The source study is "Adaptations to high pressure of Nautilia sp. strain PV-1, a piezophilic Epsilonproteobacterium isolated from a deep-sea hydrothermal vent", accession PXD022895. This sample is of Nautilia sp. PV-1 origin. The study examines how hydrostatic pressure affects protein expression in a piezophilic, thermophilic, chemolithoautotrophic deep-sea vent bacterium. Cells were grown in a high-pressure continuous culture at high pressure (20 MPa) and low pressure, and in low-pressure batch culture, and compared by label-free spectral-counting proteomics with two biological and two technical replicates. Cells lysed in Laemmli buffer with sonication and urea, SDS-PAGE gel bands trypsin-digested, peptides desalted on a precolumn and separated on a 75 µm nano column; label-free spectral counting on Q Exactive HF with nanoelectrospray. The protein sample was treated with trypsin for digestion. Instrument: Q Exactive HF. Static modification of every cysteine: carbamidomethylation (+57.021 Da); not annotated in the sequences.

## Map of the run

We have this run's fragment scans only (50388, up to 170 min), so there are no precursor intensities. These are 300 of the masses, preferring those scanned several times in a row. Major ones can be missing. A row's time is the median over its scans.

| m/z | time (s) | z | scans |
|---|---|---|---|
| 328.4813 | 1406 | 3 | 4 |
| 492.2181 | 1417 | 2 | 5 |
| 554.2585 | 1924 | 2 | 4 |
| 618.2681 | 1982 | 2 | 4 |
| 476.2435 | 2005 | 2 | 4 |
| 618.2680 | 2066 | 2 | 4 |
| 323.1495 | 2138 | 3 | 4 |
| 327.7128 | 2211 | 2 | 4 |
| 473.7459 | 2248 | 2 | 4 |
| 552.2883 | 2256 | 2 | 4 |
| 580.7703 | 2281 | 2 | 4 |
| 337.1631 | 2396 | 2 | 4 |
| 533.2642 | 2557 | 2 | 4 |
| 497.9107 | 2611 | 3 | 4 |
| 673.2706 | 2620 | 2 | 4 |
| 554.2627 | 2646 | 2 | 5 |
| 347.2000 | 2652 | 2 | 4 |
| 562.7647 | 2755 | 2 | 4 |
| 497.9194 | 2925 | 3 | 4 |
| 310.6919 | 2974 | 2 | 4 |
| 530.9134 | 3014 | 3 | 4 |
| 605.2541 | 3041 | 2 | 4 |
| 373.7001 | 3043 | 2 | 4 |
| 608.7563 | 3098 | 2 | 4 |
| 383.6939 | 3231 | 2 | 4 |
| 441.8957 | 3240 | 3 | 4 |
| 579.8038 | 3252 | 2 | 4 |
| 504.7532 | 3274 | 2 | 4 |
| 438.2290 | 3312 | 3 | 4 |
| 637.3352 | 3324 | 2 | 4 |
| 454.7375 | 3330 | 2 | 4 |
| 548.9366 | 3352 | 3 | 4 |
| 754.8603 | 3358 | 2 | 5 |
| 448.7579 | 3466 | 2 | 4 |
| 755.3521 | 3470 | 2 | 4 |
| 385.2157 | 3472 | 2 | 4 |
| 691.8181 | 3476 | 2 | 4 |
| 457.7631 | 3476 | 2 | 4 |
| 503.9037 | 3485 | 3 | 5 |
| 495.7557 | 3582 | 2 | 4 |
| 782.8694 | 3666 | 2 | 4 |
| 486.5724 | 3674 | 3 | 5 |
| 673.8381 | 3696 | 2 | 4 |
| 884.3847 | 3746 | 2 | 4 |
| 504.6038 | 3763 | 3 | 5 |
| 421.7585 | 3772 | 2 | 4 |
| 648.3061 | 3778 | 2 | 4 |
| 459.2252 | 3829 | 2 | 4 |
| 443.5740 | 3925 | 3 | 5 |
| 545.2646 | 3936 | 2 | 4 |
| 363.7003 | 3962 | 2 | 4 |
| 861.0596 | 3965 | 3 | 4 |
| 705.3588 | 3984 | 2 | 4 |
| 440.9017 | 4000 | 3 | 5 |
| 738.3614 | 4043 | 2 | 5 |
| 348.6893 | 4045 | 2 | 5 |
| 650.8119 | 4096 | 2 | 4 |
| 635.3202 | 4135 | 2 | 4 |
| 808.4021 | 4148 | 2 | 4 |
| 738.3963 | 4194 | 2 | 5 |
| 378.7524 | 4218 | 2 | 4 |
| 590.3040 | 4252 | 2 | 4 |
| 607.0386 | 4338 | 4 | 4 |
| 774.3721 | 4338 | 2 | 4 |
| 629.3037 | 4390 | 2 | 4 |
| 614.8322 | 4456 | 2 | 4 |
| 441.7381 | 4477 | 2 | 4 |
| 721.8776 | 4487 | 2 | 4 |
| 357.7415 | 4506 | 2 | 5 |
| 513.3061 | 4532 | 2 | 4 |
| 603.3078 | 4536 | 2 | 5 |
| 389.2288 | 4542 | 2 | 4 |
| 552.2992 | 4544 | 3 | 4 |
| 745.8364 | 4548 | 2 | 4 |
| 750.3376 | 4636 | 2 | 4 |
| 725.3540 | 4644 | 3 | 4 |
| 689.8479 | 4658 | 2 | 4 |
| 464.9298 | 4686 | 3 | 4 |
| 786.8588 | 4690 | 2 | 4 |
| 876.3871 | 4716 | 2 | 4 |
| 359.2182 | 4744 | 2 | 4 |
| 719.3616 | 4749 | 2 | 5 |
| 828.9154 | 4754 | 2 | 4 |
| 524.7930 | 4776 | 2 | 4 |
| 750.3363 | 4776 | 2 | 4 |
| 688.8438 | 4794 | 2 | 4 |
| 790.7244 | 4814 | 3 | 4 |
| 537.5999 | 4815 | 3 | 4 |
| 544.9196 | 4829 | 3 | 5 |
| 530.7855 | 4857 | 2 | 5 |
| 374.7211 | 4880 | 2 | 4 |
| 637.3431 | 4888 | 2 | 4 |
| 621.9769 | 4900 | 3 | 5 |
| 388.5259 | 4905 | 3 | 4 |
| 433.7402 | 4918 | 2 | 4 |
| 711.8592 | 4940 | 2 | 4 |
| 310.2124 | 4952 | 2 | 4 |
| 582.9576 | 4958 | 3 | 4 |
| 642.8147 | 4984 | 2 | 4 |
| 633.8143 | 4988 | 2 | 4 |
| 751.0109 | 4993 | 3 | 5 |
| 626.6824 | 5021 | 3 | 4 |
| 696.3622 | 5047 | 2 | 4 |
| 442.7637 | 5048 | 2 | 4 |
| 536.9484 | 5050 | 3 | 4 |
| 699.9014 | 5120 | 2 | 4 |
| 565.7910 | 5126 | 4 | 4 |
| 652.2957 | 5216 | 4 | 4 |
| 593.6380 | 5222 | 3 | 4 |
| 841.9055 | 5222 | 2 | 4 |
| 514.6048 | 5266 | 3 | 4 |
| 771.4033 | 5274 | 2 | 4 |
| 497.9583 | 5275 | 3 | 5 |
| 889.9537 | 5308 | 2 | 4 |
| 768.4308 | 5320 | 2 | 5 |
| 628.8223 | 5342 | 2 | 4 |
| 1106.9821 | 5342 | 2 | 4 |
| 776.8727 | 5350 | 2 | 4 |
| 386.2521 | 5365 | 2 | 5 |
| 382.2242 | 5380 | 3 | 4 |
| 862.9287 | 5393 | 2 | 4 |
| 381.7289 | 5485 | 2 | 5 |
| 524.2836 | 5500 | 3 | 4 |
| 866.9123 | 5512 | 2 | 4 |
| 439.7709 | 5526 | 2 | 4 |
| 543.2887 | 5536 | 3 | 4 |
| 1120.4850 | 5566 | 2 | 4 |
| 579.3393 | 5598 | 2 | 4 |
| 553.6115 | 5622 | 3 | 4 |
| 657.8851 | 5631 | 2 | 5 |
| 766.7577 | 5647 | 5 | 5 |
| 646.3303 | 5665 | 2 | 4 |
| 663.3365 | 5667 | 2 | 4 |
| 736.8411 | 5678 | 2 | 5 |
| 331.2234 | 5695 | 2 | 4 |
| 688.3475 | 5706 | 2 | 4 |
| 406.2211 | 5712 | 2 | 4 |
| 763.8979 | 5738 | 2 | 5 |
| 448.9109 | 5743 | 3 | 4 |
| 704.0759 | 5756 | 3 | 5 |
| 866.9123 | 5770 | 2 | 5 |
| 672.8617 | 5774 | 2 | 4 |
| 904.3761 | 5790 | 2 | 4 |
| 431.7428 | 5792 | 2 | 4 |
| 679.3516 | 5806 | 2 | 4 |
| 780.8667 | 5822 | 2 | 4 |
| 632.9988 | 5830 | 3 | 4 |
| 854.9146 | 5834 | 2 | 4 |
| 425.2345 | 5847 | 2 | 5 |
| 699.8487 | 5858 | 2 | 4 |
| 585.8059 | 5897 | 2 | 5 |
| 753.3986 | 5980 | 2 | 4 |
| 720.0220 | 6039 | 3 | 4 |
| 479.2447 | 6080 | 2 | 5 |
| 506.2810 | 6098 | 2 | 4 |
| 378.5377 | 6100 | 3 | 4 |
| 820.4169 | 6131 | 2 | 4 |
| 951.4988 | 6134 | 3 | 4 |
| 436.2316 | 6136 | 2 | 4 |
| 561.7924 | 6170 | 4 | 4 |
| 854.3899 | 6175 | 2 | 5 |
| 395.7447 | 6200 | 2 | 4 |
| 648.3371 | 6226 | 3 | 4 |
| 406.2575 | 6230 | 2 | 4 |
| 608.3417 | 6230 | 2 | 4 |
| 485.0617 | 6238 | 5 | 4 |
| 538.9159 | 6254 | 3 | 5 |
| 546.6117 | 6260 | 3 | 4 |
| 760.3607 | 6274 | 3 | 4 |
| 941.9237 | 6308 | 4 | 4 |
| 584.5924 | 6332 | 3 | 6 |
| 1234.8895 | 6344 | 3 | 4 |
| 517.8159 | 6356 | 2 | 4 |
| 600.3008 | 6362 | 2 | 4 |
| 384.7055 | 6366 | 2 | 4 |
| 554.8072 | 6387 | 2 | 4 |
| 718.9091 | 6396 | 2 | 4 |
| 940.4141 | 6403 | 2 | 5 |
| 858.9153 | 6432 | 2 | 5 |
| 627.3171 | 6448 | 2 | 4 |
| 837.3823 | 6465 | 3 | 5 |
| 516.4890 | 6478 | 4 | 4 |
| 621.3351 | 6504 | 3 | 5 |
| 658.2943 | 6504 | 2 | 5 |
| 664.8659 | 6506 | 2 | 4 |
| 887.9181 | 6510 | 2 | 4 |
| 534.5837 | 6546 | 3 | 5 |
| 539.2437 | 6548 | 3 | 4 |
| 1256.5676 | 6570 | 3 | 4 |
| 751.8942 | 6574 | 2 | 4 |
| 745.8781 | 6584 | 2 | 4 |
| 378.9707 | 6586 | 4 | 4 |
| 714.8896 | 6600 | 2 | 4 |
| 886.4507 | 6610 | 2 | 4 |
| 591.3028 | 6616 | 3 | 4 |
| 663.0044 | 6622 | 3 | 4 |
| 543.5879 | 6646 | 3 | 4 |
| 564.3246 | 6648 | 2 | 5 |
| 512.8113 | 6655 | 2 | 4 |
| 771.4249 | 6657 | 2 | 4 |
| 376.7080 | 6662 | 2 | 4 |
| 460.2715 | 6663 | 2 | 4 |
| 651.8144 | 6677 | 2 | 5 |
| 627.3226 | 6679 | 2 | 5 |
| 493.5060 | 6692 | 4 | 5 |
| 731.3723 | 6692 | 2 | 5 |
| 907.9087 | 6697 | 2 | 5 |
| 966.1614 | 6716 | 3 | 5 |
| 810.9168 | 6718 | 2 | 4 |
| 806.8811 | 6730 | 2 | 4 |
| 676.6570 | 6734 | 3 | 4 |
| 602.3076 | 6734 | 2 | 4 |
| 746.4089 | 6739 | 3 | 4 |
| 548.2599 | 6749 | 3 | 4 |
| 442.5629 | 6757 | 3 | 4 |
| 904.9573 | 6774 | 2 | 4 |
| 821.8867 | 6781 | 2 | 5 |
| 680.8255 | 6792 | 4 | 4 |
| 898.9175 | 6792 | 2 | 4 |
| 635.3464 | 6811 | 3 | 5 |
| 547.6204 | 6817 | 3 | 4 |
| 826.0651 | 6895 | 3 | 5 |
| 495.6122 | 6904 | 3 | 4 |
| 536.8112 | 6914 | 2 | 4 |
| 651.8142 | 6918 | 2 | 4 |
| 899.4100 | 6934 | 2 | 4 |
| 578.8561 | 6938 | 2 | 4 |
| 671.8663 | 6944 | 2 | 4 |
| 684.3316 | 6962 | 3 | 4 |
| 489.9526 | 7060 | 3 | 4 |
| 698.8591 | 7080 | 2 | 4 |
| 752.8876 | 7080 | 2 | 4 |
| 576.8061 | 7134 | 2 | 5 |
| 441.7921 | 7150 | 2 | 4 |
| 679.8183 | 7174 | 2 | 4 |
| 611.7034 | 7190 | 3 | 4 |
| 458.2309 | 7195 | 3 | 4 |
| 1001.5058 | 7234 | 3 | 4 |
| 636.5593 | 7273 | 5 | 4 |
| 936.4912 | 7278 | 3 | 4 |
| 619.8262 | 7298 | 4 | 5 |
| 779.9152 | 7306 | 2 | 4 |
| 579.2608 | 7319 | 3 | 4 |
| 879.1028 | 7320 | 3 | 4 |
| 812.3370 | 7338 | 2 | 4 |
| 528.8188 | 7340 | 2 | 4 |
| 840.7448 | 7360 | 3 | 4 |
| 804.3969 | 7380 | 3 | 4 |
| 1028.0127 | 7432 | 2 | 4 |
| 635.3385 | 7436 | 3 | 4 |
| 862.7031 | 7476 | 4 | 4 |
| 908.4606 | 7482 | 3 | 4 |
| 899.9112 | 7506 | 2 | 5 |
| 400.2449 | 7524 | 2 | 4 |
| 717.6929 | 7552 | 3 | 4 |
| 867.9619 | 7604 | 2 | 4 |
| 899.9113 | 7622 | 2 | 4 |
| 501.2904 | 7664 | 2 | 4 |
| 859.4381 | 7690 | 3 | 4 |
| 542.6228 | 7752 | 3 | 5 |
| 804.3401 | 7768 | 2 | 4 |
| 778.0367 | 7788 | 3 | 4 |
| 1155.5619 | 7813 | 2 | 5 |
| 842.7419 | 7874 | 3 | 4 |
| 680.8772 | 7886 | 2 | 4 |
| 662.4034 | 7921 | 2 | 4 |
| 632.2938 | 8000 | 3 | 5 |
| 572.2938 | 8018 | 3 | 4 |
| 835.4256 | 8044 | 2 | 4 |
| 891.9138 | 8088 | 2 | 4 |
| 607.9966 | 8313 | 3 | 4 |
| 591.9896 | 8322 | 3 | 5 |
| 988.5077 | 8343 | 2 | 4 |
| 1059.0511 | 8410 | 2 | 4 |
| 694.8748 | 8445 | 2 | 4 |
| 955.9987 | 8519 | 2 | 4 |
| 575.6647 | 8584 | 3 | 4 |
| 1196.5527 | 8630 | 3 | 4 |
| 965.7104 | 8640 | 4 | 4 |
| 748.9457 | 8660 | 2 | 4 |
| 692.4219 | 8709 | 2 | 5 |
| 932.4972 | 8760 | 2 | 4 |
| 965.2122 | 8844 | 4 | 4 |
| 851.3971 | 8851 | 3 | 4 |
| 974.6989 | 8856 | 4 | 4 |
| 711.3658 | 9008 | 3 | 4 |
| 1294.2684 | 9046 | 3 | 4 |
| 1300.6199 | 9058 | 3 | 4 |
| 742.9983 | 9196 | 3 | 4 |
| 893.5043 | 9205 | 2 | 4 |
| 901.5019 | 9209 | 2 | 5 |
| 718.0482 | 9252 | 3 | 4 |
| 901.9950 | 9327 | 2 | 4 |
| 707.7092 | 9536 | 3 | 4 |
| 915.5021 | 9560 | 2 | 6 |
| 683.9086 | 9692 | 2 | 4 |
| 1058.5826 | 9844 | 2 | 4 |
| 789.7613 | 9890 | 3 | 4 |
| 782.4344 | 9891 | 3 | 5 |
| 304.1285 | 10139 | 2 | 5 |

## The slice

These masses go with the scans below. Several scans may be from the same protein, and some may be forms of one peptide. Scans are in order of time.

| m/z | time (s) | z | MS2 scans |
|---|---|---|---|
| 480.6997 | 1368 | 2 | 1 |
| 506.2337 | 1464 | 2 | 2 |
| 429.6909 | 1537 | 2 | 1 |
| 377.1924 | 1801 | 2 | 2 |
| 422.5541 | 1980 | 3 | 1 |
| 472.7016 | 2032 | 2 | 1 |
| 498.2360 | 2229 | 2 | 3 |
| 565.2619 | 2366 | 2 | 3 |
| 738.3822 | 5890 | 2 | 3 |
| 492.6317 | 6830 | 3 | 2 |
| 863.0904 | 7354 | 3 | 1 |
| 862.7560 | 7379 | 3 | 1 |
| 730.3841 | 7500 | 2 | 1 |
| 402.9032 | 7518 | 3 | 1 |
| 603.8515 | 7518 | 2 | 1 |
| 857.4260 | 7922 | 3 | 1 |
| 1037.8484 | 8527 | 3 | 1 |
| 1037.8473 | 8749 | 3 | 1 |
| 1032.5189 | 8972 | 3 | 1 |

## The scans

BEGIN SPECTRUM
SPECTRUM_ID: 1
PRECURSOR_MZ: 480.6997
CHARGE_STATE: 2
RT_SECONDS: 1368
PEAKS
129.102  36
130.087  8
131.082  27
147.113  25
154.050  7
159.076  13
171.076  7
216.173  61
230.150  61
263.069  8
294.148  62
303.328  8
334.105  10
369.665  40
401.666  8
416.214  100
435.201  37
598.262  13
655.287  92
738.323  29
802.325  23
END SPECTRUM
Candidate sequences:
* ASM[+15.9949]GYCGAK: very strong
Source protein: Inosine-5'-monophosphate dehydrogenase (guaB, B9L902, Nautilia profundicola)
Fragment ions:
y1-H2O+	129.102
y1-NH3+	130.087
a2+	131.082
y1+	147.113
b2+	159.076
y7-CH4SO++	369.665
y7++	401.666
y4+	435.201
y5+	598.262
y6+	655.287
y7-CH4SO+	738.323
y7+	802.325

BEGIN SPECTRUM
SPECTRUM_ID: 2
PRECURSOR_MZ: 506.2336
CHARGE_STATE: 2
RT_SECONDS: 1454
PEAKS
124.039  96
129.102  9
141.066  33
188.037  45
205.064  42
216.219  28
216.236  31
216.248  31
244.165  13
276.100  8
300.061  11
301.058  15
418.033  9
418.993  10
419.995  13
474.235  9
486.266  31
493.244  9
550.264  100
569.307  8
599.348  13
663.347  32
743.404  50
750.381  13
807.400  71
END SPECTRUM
Candidate sequences:
* GM[+15.9949]GSIGAM[+15.9949]QK: very strong
Source protein: Inosine-5'-monophosphate dehydrogenase (guaB, B9L902, Nautilia profundicola)
Fragment ions:
y1-H2O+	129.102
b2-CH4SO+	141.066
b2+	205.064
int. GAM[+15.9949]	276.100
precursor-CH4SO++	474.235
y5-CH4SO+	486.266
y4+	493.244
y5+	550.264
y6-CH4SO+	599.348
y6+	663.347
y8-CH4SO+	743.404
y7+	750.381
y8+	807.400

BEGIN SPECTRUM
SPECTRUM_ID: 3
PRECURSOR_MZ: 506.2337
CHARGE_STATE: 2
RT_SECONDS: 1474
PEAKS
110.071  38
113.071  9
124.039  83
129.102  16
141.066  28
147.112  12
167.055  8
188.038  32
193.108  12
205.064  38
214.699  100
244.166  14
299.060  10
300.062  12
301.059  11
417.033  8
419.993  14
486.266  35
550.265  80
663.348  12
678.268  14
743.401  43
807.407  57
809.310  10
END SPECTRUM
Same precursor as scan 2 and at about the same time. The peaks in common include that scan's b2+, y5+, y6+ and y8+.
Candidate sequences:
* GM[+15.9949]GSIGAM[+15.9949]QK: strong
Source protein: Inosine-5'-monophosphate dehydrogenase (guaB, B9L902, Nautilia profundicola)
Fragment ions:
y1-H2O+	129.102
b2-CH4SO+	141.066
y1+	147.112
b2+	205.064
y5-CH4SO+	486.266
y5+	550.265
y6+	663.348
y8-CH4SO+	743.401
y8+	807.407

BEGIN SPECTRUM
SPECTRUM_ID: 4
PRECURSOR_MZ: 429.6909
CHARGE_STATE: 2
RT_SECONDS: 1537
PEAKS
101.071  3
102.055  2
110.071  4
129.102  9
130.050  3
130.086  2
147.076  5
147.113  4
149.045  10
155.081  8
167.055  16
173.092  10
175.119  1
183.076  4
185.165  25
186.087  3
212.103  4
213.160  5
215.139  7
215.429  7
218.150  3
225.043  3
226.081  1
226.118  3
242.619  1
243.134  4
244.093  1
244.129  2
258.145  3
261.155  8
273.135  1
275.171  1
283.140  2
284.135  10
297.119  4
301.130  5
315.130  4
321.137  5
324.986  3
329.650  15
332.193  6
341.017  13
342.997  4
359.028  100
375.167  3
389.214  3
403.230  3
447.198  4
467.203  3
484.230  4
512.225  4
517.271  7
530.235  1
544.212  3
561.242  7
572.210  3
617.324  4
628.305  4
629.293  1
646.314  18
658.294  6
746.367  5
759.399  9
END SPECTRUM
Candidate sequences:
* EAPNYHQ: moderate
Source protein: Inosine-5'-monophosphate dehydrogenase (guaB, B9L902, Nautilia profundicola), if the peptide is right
Fragment ions:
Q immonium	101.071
a1+	102.055
H immonium	110.071
y1-NH3+	130.050
y1+	147.076
a2+	173.092
b2-H2O+	183.076
y2+	284.135
y5-NH3++	321.137
y5++	329.650
y3+	447.198
y4-NH3+	544.212
y4+	561.242
y5+	658.294

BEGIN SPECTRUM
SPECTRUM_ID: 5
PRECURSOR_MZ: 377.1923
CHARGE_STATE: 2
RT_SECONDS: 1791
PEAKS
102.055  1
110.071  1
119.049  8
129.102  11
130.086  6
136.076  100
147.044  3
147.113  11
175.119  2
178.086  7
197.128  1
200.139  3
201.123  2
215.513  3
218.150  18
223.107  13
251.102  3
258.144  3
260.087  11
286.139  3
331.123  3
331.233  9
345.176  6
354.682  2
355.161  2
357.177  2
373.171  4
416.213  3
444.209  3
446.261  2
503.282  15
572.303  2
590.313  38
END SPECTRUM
Candidate sequences:
* YSGDIAK: very strong
Source protein: Inosine-5'-monophosphate dehydrogenase (guaB, B9L902, Nautilia profundicola)
Fragment ions:
y1-H2O+	129.102
y1-NH3+	130.086
Y immonium	136.076
y1+	147.113
y2-H2O+	200.139
y2-NH3+	201.123
y2+	218.150
a2+	223.107
b2+	251.102
int. SGD	260.087
int. GDI	286.139
y3+	331.233
int. GDIA	357.177
int. SGDI	373.171
y4+	446.261
y5+	503.282
y6-H2O+	572.303
y6+	590.313

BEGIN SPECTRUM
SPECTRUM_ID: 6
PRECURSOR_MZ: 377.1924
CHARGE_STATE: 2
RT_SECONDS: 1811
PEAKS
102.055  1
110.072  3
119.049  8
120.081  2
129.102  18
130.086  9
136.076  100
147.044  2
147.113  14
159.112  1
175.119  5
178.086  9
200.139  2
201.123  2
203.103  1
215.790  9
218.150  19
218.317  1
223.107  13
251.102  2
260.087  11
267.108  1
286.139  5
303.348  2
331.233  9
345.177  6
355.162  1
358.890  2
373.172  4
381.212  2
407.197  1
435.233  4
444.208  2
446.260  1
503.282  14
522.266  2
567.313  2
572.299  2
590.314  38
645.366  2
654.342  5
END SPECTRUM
The same precursor as scan 5 and at about the same time. Shared peaks include that scan's b2+, y1+, y2+, y3+, y4+, y5+ and y6+.
Candidate sequences:
* YSGDIAK: very strong
Source protein: Inosine-5'-monophosphate dehydrogenase (guaB, B9L902, Nautilia profundicola)
Fragment ions:
y1-H2O+	129.102
y1-NH3+	130.086
Y immonium	136.076
y1+	147.113
y2-H2O+	200.139
y2-NH3+	201.123
y2+	218.150
a2+	223.107
b2+	251.102
int. SGD	260.087
int. GDI	286.139
y3+	331.233
int. SGDI	373.172
y4+	446.260
y5+	503.282
y6-H2O+	572.299
y6+	590.314

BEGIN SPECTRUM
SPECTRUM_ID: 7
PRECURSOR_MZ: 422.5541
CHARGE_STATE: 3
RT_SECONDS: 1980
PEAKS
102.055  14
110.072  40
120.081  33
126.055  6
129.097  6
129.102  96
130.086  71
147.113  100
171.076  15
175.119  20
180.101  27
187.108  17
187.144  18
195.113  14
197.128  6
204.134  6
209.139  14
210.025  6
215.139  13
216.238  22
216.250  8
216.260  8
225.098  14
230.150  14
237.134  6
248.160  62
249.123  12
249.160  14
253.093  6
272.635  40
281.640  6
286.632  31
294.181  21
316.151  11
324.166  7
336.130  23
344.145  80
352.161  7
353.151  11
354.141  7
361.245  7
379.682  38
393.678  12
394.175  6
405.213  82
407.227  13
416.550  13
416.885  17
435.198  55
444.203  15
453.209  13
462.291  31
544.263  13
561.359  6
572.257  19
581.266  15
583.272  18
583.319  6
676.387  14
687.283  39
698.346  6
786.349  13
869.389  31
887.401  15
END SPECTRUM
Candidate sequences:
* ESHVHDVTITK: very strong
Source protein: Inosine-5'-monophosphate dehydrogenase (guaB, B9L902, Nautilia profundicola)
Fragment ions:
a1+	102.055
H immonium	110.072
y1-H2O+	129.102
y1-NH3+	130.086
y1+	147.113
int. TI-CO	187.144
int. TI-H2O	197.128
int. HV-CO	209.139
int. TI	215.139
int. SH	225.098
y2-H2O+	230.150
int. HV	237.134
y2+	248.160
int. HD	253.093
b5-H2O++	286.632
int. DVT	316.151
int. SHV	324.166
b3-H2O+	336.130
b6-H2O++	344.145
int. VHD	352.161
b6++	353.151
b3+	354.141
y3+	361.245
b7-H2O++	393.678
y7++	407.227
precursor-H2O+++	416.550
precursor-H2O+++ 13C	416.885
b4-H2O+	435.198
b8-H2O++	444.203
b4+	453.209
y4+	462.291
y5+	561.359
b5-H2O+	572.257
y6+	676.387
b6-H2O+	687.283
b7-H2O+	786.349
b8-H2O+	887.401

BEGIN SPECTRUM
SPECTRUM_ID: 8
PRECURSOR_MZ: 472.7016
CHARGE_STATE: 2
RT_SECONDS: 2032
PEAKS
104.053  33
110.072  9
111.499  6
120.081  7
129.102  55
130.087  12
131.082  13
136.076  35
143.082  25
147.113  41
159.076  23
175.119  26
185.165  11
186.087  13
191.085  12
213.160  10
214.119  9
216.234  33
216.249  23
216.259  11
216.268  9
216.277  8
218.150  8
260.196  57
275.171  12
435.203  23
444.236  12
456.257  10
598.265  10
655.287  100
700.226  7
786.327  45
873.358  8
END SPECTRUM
Compared with scan 1, this peptide measures about 16.00 Da lighter. The peaks in common include that scan's b2+, y1+, y4+, y5+ and y6+. Moved by the same mass: that scan's y7+ to 786.327.
Candidate sequences:
* ASMGYCGAK: very strong
Source protein: Inosine-5'-monophosphate dehydrogenase (guaB, B9L902, Nautilia profundicola)
Fragment ions:
M immonium	104.053
y1-H2O+	129.102
y1-NH3+	130.087
a2+	131.082
Y immonium	136.076
y1+	147.113
b2+	159.076
y2+	218.150
y3+	275.171
y4+	435.203
y5+	598.265
y6+	655.287
y7+	786.327
y8+	873.358

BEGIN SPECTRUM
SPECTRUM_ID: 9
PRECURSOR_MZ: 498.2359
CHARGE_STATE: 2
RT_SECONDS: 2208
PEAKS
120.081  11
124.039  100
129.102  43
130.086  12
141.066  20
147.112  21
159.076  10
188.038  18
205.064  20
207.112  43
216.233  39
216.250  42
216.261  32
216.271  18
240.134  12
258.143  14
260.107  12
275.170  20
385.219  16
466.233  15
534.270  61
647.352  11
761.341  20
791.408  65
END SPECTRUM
Compared with scan 2, the neutral mass is about 16.00 Da lighter. Shared peaks include scan 2's b2+. Moved by the same mass: scan 2's y5+ to 534.270, y6+ to 647.352, y8+ to 791.408.
Candidate sequences:
* GM[+15.9949]GSIGAMQK: very strong
Source protein: Inosine-5'-monophosphate dehydrogenase (guaB, B9L902, Nautilia profundicola)
Fragment ions:
y1-H2O+	129.102
y1-NH3+	130.086
b2-CH4SO+	141.066
y1+	147.112
b2+	205.064
y2-NH3+	258.143
int. GAM	260.107
y2+	275.170
precursor-CH4SO++	466.233
y5+	534.270
y6+	647.352
y8+	791.408

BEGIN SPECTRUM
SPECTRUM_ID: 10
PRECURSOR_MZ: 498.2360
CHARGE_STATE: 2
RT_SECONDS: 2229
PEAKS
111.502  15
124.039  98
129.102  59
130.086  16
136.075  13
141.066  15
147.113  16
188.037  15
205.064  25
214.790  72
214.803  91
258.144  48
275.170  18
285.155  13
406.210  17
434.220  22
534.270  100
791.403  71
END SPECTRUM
Same precursor as scan 9 and at about the same time. The peaks in common include scan 9's b2+, y1+, y2+, y5+ and y8+.
Candidate sequences:
* GM[+15.9949]GSIGAMQK: very strong
Source protein: Inosine-5'-monophosphate dehydrogenase (guaB, B9L902, Nautilia profundicola)
Fragment ions:
y1-H2O+	129.102
y1-NH3+	130.086
b2-CH4SO+	141.066
y1+	147.113
b2+	205.064
y2-NH3+	258.144
y2+	275.170
y3+	406.210
y5+	534.270
y8+	791.403

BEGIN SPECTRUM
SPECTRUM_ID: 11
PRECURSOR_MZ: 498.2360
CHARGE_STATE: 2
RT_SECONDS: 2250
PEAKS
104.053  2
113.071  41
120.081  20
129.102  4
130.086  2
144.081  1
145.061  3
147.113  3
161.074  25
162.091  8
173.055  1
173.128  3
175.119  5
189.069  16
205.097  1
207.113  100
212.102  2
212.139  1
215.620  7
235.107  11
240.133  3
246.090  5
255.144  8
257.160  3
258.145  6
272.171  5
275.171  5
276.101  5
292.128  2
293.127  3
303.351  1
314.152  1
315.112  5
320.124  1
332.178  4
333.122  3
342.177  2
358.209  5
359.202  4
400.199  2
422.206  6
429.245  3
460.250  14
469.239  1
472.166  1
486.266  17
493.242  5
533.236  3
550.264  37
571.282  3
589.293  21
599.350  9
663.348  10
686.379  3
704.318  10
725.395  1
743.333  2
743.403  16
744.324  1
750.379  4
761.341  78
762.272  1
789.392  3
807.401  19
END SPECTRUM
Relative to scan 2, this peptide measures about 16.00 Da lighter. Shared peaks include scan 2's y4+, y5+, y6+, y7+ and y8+. Shifted by that mass: that scan's b2+ to 189.069.
Candidate sequences:
* GMGSIGAM[+15.9949]QK: very strong
Source protein: Inosine-5'-monophosphate dehydrogenase (guaB, B9L902, Nautilia profundicola)
Fragment ions:
M immonium	104.053
y1-H2O+	129.102
y1-NH3+	130.086
y1+	147.113
a2+	161.074
b2+	189.069
b3+	246.090
y2-H2O+	257.160
y2-NH3+	258.145
y2+	275.171
int. MGS	276.101
b4-H2O+	315.112
y6++	332.178
b4+	333.122
y3-CH4SO+	358.209
y3+	422.206
y4-CH4SO+	429.245
y5-CH4SO+	486.266
y4+	493.242
y5-NH3+	533.236
y5+	550.264
y6-CH4SO+	599.350
y6+	663.348
y7-CH4SO+	686.379
y8-CH4SO+	743.403
y7+	750.379
y8-H2O+	789.392
y8+	807.401
Further peaks fit a co-eluting peptide: SFGDETSPR [z=2] - y1+ 175.119, b2+ 235.107, y2+ 272.171, b3+ 292.128, y3+ 359.202, y4+ 460.250, y5+ 589.293, y6+ 704.318, y7+ 761.341

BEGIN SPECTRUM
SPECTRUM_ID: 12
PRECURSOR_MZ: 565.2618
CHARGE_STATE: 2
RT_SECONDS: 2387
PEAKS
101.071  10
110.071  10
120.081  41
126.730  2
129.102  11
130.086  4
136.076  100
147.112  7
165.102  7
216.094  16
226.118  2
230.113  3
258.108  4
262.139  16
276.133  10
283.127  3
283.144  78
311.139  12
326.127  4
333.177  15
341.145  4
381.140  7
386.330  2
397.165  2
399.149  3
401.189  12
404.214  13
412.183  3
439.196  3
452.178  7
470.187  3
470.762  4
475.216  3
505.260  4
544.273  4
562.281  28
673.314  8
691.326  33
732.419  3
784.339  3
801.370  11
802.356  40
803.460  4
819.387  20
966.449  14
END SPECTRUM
Candidate sequences:
* YFQEGTAADK: very strong
Source protein: Inosine-5'-monophosphate dehydrogenase (guaB, B9L902, Nautilia profundicola)
Fragment ions:
Q immonium	101.071
F immonium	120.081
y1-H2O+	129.102
y1-NH3+	130.086
Y immonium	136.076
y1+	147.112
int. GTA	230.113
int. QE	258.108
y2+	262.139
int. FQ	276.133
a2+	283.144
b2+	311.139
y3+	333.177
y8-H2O++	401.189
y4+	404.214
b3+	439.196
y9-NH3++	475.216
y5+	505.260
y6-H2O+	544.273
y6+	562.281
y7-H2O+	673.314
y7+	691.326
y8-H2O+	801.370
y8-NH3+	802.356
y8+	819.387
y9+	966.449

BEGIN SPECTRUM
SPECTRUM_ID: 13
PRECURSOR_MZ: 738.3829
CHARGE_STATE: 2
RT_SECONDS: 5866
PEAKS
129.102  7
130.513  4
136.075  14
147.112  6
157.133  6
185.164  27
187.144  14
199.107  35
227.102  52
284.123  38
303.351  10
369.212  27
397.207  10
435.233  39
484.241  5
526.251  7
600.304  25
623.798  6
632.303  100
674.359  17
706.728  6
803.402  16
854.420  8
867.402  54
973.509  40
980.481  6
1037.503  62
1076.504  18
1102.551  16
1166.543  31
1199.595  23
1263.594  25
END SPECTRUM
Candidate sequences:
* LVPEGIEGM[+15.9949]VPYR: very strong
Source protein: Inosine-5'-monophosphate dehydrogenase (guaB, B9L902, Nautilia profundicola)
Fragment ions:
Y immonium	136.075
a2+	185.164
int. PE-CO	199.107
int. PE	227.102
int. PEG	284.123
int. PEGI	397.207
y3+	435.233
int. PEGIE	526.251
y11-CH4SO++	600.304
y11++	632.303
y6-CH4SO+	674.359
y7-CH4SO+	803.402
y7+	867.402
y9-CH4SO+	973.509
y8+	980.481
y9+	1037.503
y10-CH4SO+	1102.551
y10+	1166.543
y11-CH4SO+	1199.595
y11+	1263.594

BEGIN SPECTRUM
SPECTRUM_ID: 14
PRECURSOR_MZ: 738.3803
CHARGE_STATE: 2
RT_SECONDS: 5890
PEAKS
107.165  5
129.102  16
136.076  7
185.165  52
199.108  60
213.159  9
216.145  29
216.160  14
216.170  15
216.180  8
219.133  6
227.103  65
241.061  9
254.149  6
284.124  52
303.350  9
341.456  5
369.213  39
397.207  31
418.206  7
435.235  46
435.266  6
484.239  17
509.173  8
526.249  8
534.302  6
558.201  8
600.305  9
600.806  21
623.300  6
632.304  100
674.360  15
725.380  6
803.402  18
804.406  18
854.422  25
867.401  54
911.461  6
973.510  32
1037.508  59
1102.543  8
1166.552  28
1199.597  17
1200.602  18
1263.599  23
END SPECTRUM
Same precursor as scan 13 and at about the same time. Shared peaks include that scan's y3+, y7+, y9+, y10+, y11+ and y11++.
Candidate sequences:
* LVPEGIEGM[+15.9949]VPYR: very strong
Source protein: Inosine-5'-monophosphate dehydrogenase (guaB, B9L902, Nautilia profundicola)
Fragment ions:
Y immonium	136.076
a2+	185.165
b2+	213.159
int. PEG	284.124
int. PEGI	397.207
y3-NH3+	418.206
y3+	435.235
int. PEGIE	526.249
y4+	534.302
y11-CH4SO++	600.305
y11-H2O++	623.300
y11++	632.304
y6-CH4SO+	674.360
y7-CH4SO+	803.402
y7-CH4SO+ 13C	804.406
y7+	867.401
y9-CH4SO+	973.510
y9+	1037.508
y10+	1166.552
y11-CH4SO+	1199.597
y11-CH4SO+ 13C	1200.602
y11+	1263.599

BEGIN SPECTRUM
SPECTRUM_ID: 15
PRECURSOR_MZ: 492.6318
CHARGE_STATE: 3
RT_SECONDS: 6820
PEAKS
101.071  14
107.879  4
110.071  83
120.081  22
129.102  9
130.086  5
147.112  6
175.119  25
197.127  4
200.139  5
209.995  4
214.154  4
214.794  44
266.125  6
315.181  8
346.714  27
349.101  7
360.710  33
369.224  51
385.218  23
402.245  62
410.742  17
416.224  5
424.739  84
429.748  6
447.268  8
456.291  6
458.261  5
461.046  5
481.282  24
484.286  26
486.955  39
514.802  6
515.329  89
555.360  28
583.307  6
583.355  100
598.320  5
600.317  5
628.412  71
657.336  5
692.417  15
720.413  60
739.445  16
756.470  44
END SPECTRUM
Candidate sequences:
* IRDVVHQLIGGLR: very strong
Source protein: Inosine-5'-monophosphate dehydrogenase (guaB, B9L902, Nautilia profundicola)
Fragment ions:
Q immonium	101.071
H immonium	110.071
y1+	175.119
int. HQ	266.125
b6++	360.710
b3+	385.218
y4+	402.245
b7-NH3++	416.224
b7++	424.739
y8++	447.268
a4+	456.291
b8++	481.282
b4+	484.286
precursor-NH3+++	486.955
y5+	515.329
a5+	555.360
b5+	583.355
y6+	628.412
a6+	692.417
b6+	720.413
y7-NH3+	739.445
y7+	756.470

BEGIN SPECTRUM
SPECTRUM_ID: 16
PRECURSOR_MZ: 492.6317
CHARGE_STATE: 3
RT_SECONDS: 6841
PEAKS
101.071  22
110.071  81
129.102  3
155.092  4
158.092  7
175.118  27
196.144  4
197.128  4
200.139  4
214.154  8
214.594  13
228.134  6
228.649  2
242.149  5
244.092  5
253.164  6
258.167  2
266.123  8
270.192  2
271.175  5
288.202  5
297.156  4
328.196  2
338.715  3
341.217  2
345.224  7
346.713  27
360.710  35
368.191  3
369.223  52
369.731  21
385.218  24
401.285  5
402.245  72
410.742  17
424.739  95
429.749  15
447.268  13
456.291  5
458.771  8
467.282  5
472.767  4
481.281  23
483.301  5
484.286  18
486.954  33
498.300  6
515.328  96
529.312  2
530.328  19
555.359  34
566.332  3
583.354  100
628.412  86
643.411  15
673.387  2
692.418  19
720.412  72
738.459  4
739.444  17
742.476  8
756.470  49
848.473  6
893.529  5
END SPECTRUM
The same precursor as scan 15 and at about the same time. The peaks in common include scan 15's b7++, b8++, y1+, y4+, y5+, y6+, y7+ and y8++.
Candidate sequences:
* IRDVVHQLIGGLR: very strong
Source protein: Inosine-5'-monophosphate dehydrogenase (guaB, B9L902, Nautilia profundicola)
Fragment ions:
Q immonium	101.071
H immonium	110.071
y1-NH3+	158.092
y1+	175.118
int. QL-CO	214.154
int. IGG	228.134
int. QL	242.149
b2-NH3+	253.164
y5++	258.167
int. HQ	266.123
b2+	270.192
y2-NH3+	271.175
y2+	288.202
y3-NH3+	328.196
int. LIGG	341.217
y3+	345.224
b6++	360.710
b3-NH3+	368.191
b3+	385.218
y4+	402.245
b7++	424.739
y8++	447.268
a4+	456.291
b8-NH3++	472.767
b8++	481.281
b4+	484.286
precursor-NH3+++	486.954
y5-NH3+	498.300
y5+	515.328
b9-NH3++	529.312
a5+	555.359
b10++	566.332
b5+	583.354
y6+	628.412
y12-NH3++	673.387
a6+	692.418
b6+	720.412
y7-NH3+	739.444
y7+	756.470
b7+	848.473
y8+	893.529

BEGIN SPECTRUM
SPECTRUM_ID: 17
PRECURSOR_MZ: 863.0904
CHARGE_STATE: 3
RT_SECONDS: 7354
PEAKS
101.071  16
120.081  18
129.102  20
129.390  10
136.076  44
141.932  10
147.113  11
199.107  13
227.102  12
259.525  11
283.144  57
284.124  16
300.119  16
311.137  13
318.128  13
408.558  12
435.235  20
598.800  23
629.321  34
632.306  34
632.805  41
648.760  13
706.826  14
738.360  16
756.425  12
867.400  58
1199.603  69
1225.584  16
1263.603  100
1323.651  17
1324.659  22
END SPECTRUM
Candidate sequences:
* YFQEGTAADKLVPEGIEGM[+15.9949]VPYR as its M+1 isotope: weak
Source protein: Inosine-5'-monophosphate dehydrogenase (guaB, B9L902, Nautilia profundicola), if the peptide is right
Fragment ions:
Q immonium	101.071
F immonium	120.081
Y immonium	136.076
int. PE-CO	199.107
int. PE	227.102
a2+	283.144
int. PEG	284.124
b2+	311.137
y3+	435.235
y11++	632.306
y11++ 13C	632.805
y6+	738.360
y7+	867.400
y11-CH4SO+	1199.603
y11+	1263.603
b12+	1323.651
b12+ 13C	1324.659

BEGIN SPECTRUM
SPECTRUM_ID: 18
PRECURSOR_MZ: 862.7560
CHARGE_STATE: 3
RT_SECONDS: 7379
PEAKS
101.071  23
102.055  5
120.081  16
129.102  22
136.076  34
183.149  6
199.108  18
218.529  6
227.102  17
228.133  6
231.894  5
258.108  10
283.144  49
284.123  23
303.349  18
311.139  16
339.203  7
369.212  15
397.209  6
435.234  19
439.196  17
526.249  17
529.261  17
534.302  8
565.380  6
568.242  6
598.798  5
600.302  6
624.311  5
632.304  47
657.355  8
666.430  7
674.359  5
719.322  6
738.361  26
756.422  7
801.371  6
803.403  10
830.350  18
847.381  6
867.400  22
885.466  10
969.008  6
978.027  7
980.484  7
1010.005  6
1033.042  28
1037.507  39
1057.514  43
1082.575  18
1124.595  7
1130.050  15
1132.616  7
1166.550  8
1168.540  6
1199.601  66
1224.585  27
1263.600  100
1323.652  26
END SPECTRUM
Against scan 13, the neutral mass is about 1110.49 Da heavier. Shared peaks include that scan's y3+, y7+, y8+, y9+, y10+, y11+ and y11++.
Candidate sequences:
* YFQEGTAADKLVPEGIEGM[+15.9949]VPYR: very strong
Source protein: Inosine-5'-monophosphate dehydrogenase (guaB, B9L902, Nautilia profundicola)
Fragment ions:
Q immonium	101.071
E immonium	102.055
F immonium	120.081
Y immonium	136.076
int. PE-CO	199.108
int. PE	227.102
int. QE	258.108
a2+	283.144
int. PEG	284.123
b2+	311.139
int. PEGI	397.209
y3+	435.234
b3+	439.196
int. PEGIE	526.249
y4+	534.302
b4+	568.242
y11-CH4SO++	600.302
y11++	632.304
y6-CH4SO+	674.359
y6+	738.361
y7-CH4SO+	803.403
y7+	867.400
y8+	980.484
y19++	1010.005
y9+	1037.507
y21-NH3++	1130.050
y10+	1166.550
y11-CH4SO+	1199.601
b11+	1224.585
y11+	1263.600
b12+	1323.652

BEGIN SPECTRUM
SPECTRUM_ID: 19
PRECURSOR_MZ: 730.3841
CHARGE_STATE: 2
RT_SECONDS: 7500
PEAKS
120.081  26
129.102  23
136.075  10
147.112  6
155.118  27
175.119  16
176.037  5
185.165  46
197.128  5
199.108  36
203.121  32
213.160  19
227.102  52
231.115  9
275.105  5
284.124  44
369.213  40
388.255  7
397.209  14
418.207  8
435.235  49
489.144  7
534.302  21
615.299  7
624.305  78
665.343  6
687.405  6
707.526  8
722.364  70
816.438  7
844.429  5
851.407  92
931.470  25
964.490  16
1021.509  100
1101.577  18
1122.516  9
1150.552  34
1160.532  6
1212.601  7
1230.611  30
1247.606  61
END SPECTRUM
Against scan 14, this peptide measures about 15.99 Da lighter. Shared peaks include scan 14's b2+, y3+ and y4+. Moved by the same mass, divided by the ion's charge: scan 14's y7+ to 851.407, y9+ to 1021.509, y10+ to 1150.552, y11+ to 1247.606, y11++ to 624.305.
Candidate sequences:
* LVPEGIEGMVPYR: very strong
Source protein: Inosine-5'-monophosphate dehydrogenase (guaB, B9L902, Nautilia profundicola)
Fragment ions:
Y immonium	136.075
y1+	175.119
a2+	185.165
int. VP	197.128
int. PE-CO	199.108
int. MV-CO	203.121
b2+	213.160
int. PE	227.102
int. MV	231.115
int. PEG	284.124
int. PEGI	397.209
y3-NH3+	418.207
y3+	435.235
y4+	534.302
y11-H2O++	615.299
y11++	624.305
y5+	665.343
y6+	722.364
y7+	851.407
y8+	964.490
y9+	1021.509
y10+	1150.552
y11+	1247.606

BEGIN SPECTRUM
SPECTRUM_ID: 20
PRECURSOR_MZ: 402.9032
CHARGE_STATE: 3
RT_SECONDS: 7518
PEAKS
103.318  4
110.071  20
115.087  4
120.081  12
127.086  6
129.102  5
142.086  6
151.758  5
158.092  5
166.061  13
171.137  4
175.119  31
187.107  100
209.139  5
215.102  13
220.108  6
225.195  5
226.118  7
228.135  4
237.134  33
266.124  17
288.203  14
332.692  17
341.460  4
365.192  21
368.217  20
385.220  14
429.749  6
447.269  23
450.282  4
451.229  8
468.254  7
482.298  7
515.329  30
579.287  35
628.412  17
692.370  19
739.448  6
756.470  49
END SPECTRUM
Relative to scan 16, this peptide measures about 269.19 Da lighter. Recurring here: scan 16's y1+, y2+, y5+, y6+, y7+ and y8++. Shifted by that mass, divided by the ion's charge: that scan's b4+ to 215.102 (b2+ here), b6+ to 451.229 (b4+ here), b6++ to 226.118 (b4++ here), b7+ to 579.287 (b5+ here).
Candidate sequences:
* DVVHQLIGGLR: very strong
Source protein: Inosine-5'-monophosphate dehydrogenase (guaB, B9L902, Nautilia profundicola)
Fragment ions:
H immonium	110.071
y1-NH3+	158.092
y1+	175.119
a2+	187.107
int. VH-CO	209.139
b2+	215.102
b4++	226.118
int. IGG	228.135
int. VH	237.134
int. HQ	266.124
y2+	288.203
int. VHQ	365.192
y4-NH3+	385.220
y8++	447.269
b4+	451.229
y5+	515.329
b5+	579.287
y6+	628.412
b6+	692.370
y7-NH3+	739.448
y7+	756.470

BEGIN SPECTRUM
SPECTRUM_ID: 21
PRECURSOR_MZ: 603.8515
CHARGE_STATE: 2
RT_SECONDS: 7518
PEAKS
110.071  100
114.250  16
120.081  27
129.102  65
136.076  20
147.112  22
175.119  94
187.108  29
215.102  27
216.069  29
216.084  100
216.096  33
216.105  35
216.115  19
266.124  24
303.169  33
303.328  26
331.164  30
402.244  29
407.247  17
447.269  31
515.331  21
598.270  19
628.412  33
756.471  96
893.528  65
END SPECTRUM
The same neutral mass as scan 20, at another charge and at about the same time. Shared peaks include scan 20's b2+, y1+, y5+, y6+, y7+ and y8++.
Candidate sequences:
* DVVHQLIGGLR: very strong
Source protein: Inosine-5'-monophosphate dehydrogenase (guaB, B9L902, Nautilia profundicola)
Fragment ions:
H immonium	110.071
y1+	175.119
a2+	187.108
b2+	215.102
int. HQ	266.124
y4+	402.244
y8++	447.269
y5+	515.331
y6+	628.412
y7+	756.471
y8+	893.528

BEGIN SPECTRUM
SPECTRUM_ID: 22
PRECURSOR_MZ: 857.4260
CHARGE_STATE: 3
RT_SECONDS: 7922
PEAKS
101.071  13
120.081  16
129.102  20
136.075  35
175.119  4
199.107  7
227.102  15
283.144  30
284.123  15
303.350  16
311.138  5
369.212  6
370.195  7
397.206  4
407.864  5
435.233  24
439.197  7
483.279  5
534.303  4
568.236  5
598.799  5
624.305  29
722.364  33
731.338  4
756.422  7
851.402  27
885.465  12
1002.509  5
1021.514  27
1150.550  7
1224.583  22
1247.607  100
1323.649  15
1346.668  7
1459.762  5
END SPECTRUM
Compared with scan 18, the neutral mass is about 15.99 Da lighter. The peaks in common include scan 18's b2+, b3+, b4+, b11+, b12+, y3+ and y4+. Moved by the same mass: that scan's y6+ to 722.364, y7+ to 851.402, y9+ to 1021.514, y10+ to 1150.550, y11+ to 1247.607.
Candidate sequences:
* YFQEGTAADKLVPEGIEGMVPYR: very strong
Source protein: Inosine-5'-monophosphate dehydrogenase (guaB, B9L902, Nautilia profundicola)
Fragment ions:
Q immonium	101.071
F immonium	120.081
Y immonium	136.075
y1+	175.119
int. PE-CO	199.107
int. PE	227.102
a2+	283.144
int. PEG	284.123
b2+	311.138
int. PEGI	397.206
y3+	435.233
b3+	439.197
y4+	534.303
b4+	568.236
y11++	624.305
y6+	722.364
y7+	851.402
y9+	1021.514
y10+	1150.550
b11+	1224.583
y11+	1247.607
b12+	1323.649
y12+	1346.668
y13+	1459.762

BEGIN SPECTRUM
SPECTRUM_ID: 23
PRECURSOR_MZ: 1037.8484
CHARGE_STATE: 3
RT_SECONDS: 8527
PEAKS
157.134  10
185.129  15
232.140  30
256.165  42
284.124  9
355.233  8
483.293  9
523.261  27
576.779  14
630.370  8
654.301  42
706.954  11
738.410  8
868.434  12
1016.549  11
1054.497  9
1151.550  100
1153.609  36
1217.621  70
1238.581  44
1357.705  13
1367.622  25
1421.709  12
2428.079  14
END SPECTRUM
Candidate sequences:
* ALAVGASSVM[+15.9949]IGSLLAGTEESPGETIMYQGR: strong
Source protein: Inosine-5'-monophosphate dehydrogenase (guaB, B9L902, Nautilia profundicola)
Fragment ions:
a2+	157.134
b2+	185.129
y2+	232.140
b3+	256.165
int. PGE	284.124
b4+	355.233
b6+	483.293
y4+	523.261
y5+	654.301
b9-H2O+	738.410
y7+	868.434
b11+	1016.549
y9+	1054.497
y10+	1151.550
y11+	1238.581
y12+	1367.622

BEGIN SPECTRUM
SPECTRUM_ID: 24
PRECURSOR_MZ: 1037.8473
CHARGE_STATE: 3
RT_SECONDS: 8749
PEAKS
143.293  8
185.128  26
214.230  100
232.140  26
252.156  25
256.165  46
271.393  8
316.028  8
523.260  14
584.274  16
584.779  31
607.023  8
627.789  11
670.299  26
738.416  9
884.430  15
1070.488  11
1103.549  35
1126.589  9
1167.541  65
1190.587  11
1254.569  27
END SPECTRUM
The same precursor as scan 23, but 4 min later. A modification may sit on another residue here, which would move the fragments between the two sites. Shared peaks include scan 23's b2+, b3+, y2+ and y4+.
Candidate sequences:
* ALAVGASSVMIGSLLAGTEESPGETIM[+15.9949]YQGR: strong
Source protein: Inosine-5'-monophosphate dehydrogenase (guaB, B9L902, Nautilia profundicola)
Fragment ions:
b2+	185.128
y2+	232.140
b3+	256.165
y4+	523.260
y10++	584.274
y11++	627.789
y5+	670.299
b9-H2O+	738.416
y7+	884.430
y9+	1070.488
y10-CH4SO+	1103.549
b13-H2O+	1126.589
y10+	1167.541
y11+	1254.569

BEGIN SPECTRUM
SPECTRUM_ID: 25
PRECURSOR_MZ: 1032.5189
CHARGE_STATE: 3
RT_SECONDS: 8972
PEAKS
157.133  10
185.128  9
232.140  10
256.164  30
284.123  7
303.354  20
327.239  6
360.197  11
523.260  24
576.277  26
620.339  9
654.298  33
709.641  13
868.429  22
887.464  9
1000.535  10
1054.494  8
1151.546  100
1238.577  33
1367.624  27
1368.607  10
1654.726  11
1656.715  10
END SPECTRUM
Relative to scan 24, the neutral mass is about 15.99 Da lighter. Shared peaks include that scan's b2+, b3+, y2+ and y4+. Shifted by that mass, divided by the ion's charge: that scan's y5+ to 654.298, y7+ to 868.429, y9+ to 1054.494, y10+ to 1151.546, y10++ to 576.277.
Candidate sequences:
* ALAVGASSVMIGSLLAGTEESPGETIMYQGR: strong
Source protein: Inosine-5'-monophosphate dehydrogenase (guaB, B9L902, Nautilia profundicola)
Fragment ions:
a2+	157.133
b2+	185.128
y2+	232.140
b3+	256.164
int. PGE	284.123
y3+	360.197
y4+	523.260
y10++	576.277
y5+	654.298
y7+	868.429
b10+	887.464
y9+	1054.494
y10+	1151.546
y11+	1238.577
y12+	1367.624
y15+	1654.726

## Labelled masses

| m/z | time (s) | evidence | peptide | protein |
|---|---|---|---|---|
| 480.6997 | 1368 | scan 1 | ASM[+15.9949]GYCGAK | guaB |
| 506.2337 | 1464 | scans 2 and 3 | GM[+15.9949]GSIGAM[+15.9949]QK | guaB |
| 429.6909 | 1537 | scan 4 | EAPNYHQ (uncertain) | guaB, if the peptide is right |
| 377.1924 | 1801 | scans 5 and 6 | YSGDIAK | guaB |
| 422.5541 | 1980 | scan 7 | ESHVHDVTITK | guaB |
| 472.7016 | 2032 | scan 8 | ASMGYCGAK | guaB |
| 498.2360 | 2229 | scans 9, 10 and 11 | GMGSIGAM[+15.9949]QK | guaB |
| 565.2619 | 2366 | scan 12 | YFQEGTAADK | guaB |
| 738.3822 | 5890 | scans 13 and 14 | LVPEGIEGM[+15.9949]VPYR | guaB |
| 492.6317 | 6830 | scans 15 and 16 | IRDVVHQLIGGLR | guaB |
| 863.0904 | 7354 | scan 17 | YFQEGTAADKLVPEGIEGM[+15.9949]VPYR as its M+1 isotope (uncertain) | guaB, if the peptide is right |
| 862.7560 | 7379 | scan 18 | YFQEGTAADKLVPEGIEGM[+15.9949]VPYR | guaB |
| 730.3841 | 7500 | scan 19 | LVPEGIEGMVPYR | guaB |
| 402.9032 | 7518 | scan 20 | DVVHQLIGGLR | guaB |
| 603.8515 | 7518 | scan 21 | DVVHQLIGGLR | guaB |
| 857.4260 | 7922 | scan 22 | YFQEGTAADKLVPEGIEGMVPYR | guaB |
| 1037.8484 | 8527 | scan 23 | ALAVGASSVM[+15.9949]IGSLLAGTEESPGETIMYQGR | guaB |
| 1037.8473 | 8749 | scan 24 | ALAVGASSVMIGSLLAGTEESPGETIM[+15.9949]YQGR | guaB |
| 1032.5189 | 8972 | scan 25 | ALAVGASSVMIGSLLAGTEESPGETIMYQGR | guaB |

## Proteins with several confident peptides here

- Scans 1, 2, 3, 5, 6, 7, 8, 9, 10, 11, 12, 13, 14, 15, 16, 18, 19, 20, 21, 22, 23, 24 and 25: 10 peptides of Inosine-5'-monophosphate dehydrogenase (guaB, B9L902, Nautilia profundicola). These scans cover residues 339-376, 383-392, 398-420, 423-444 and 465-475 of its 482 residues. Scans 4 and 17 may belong here too.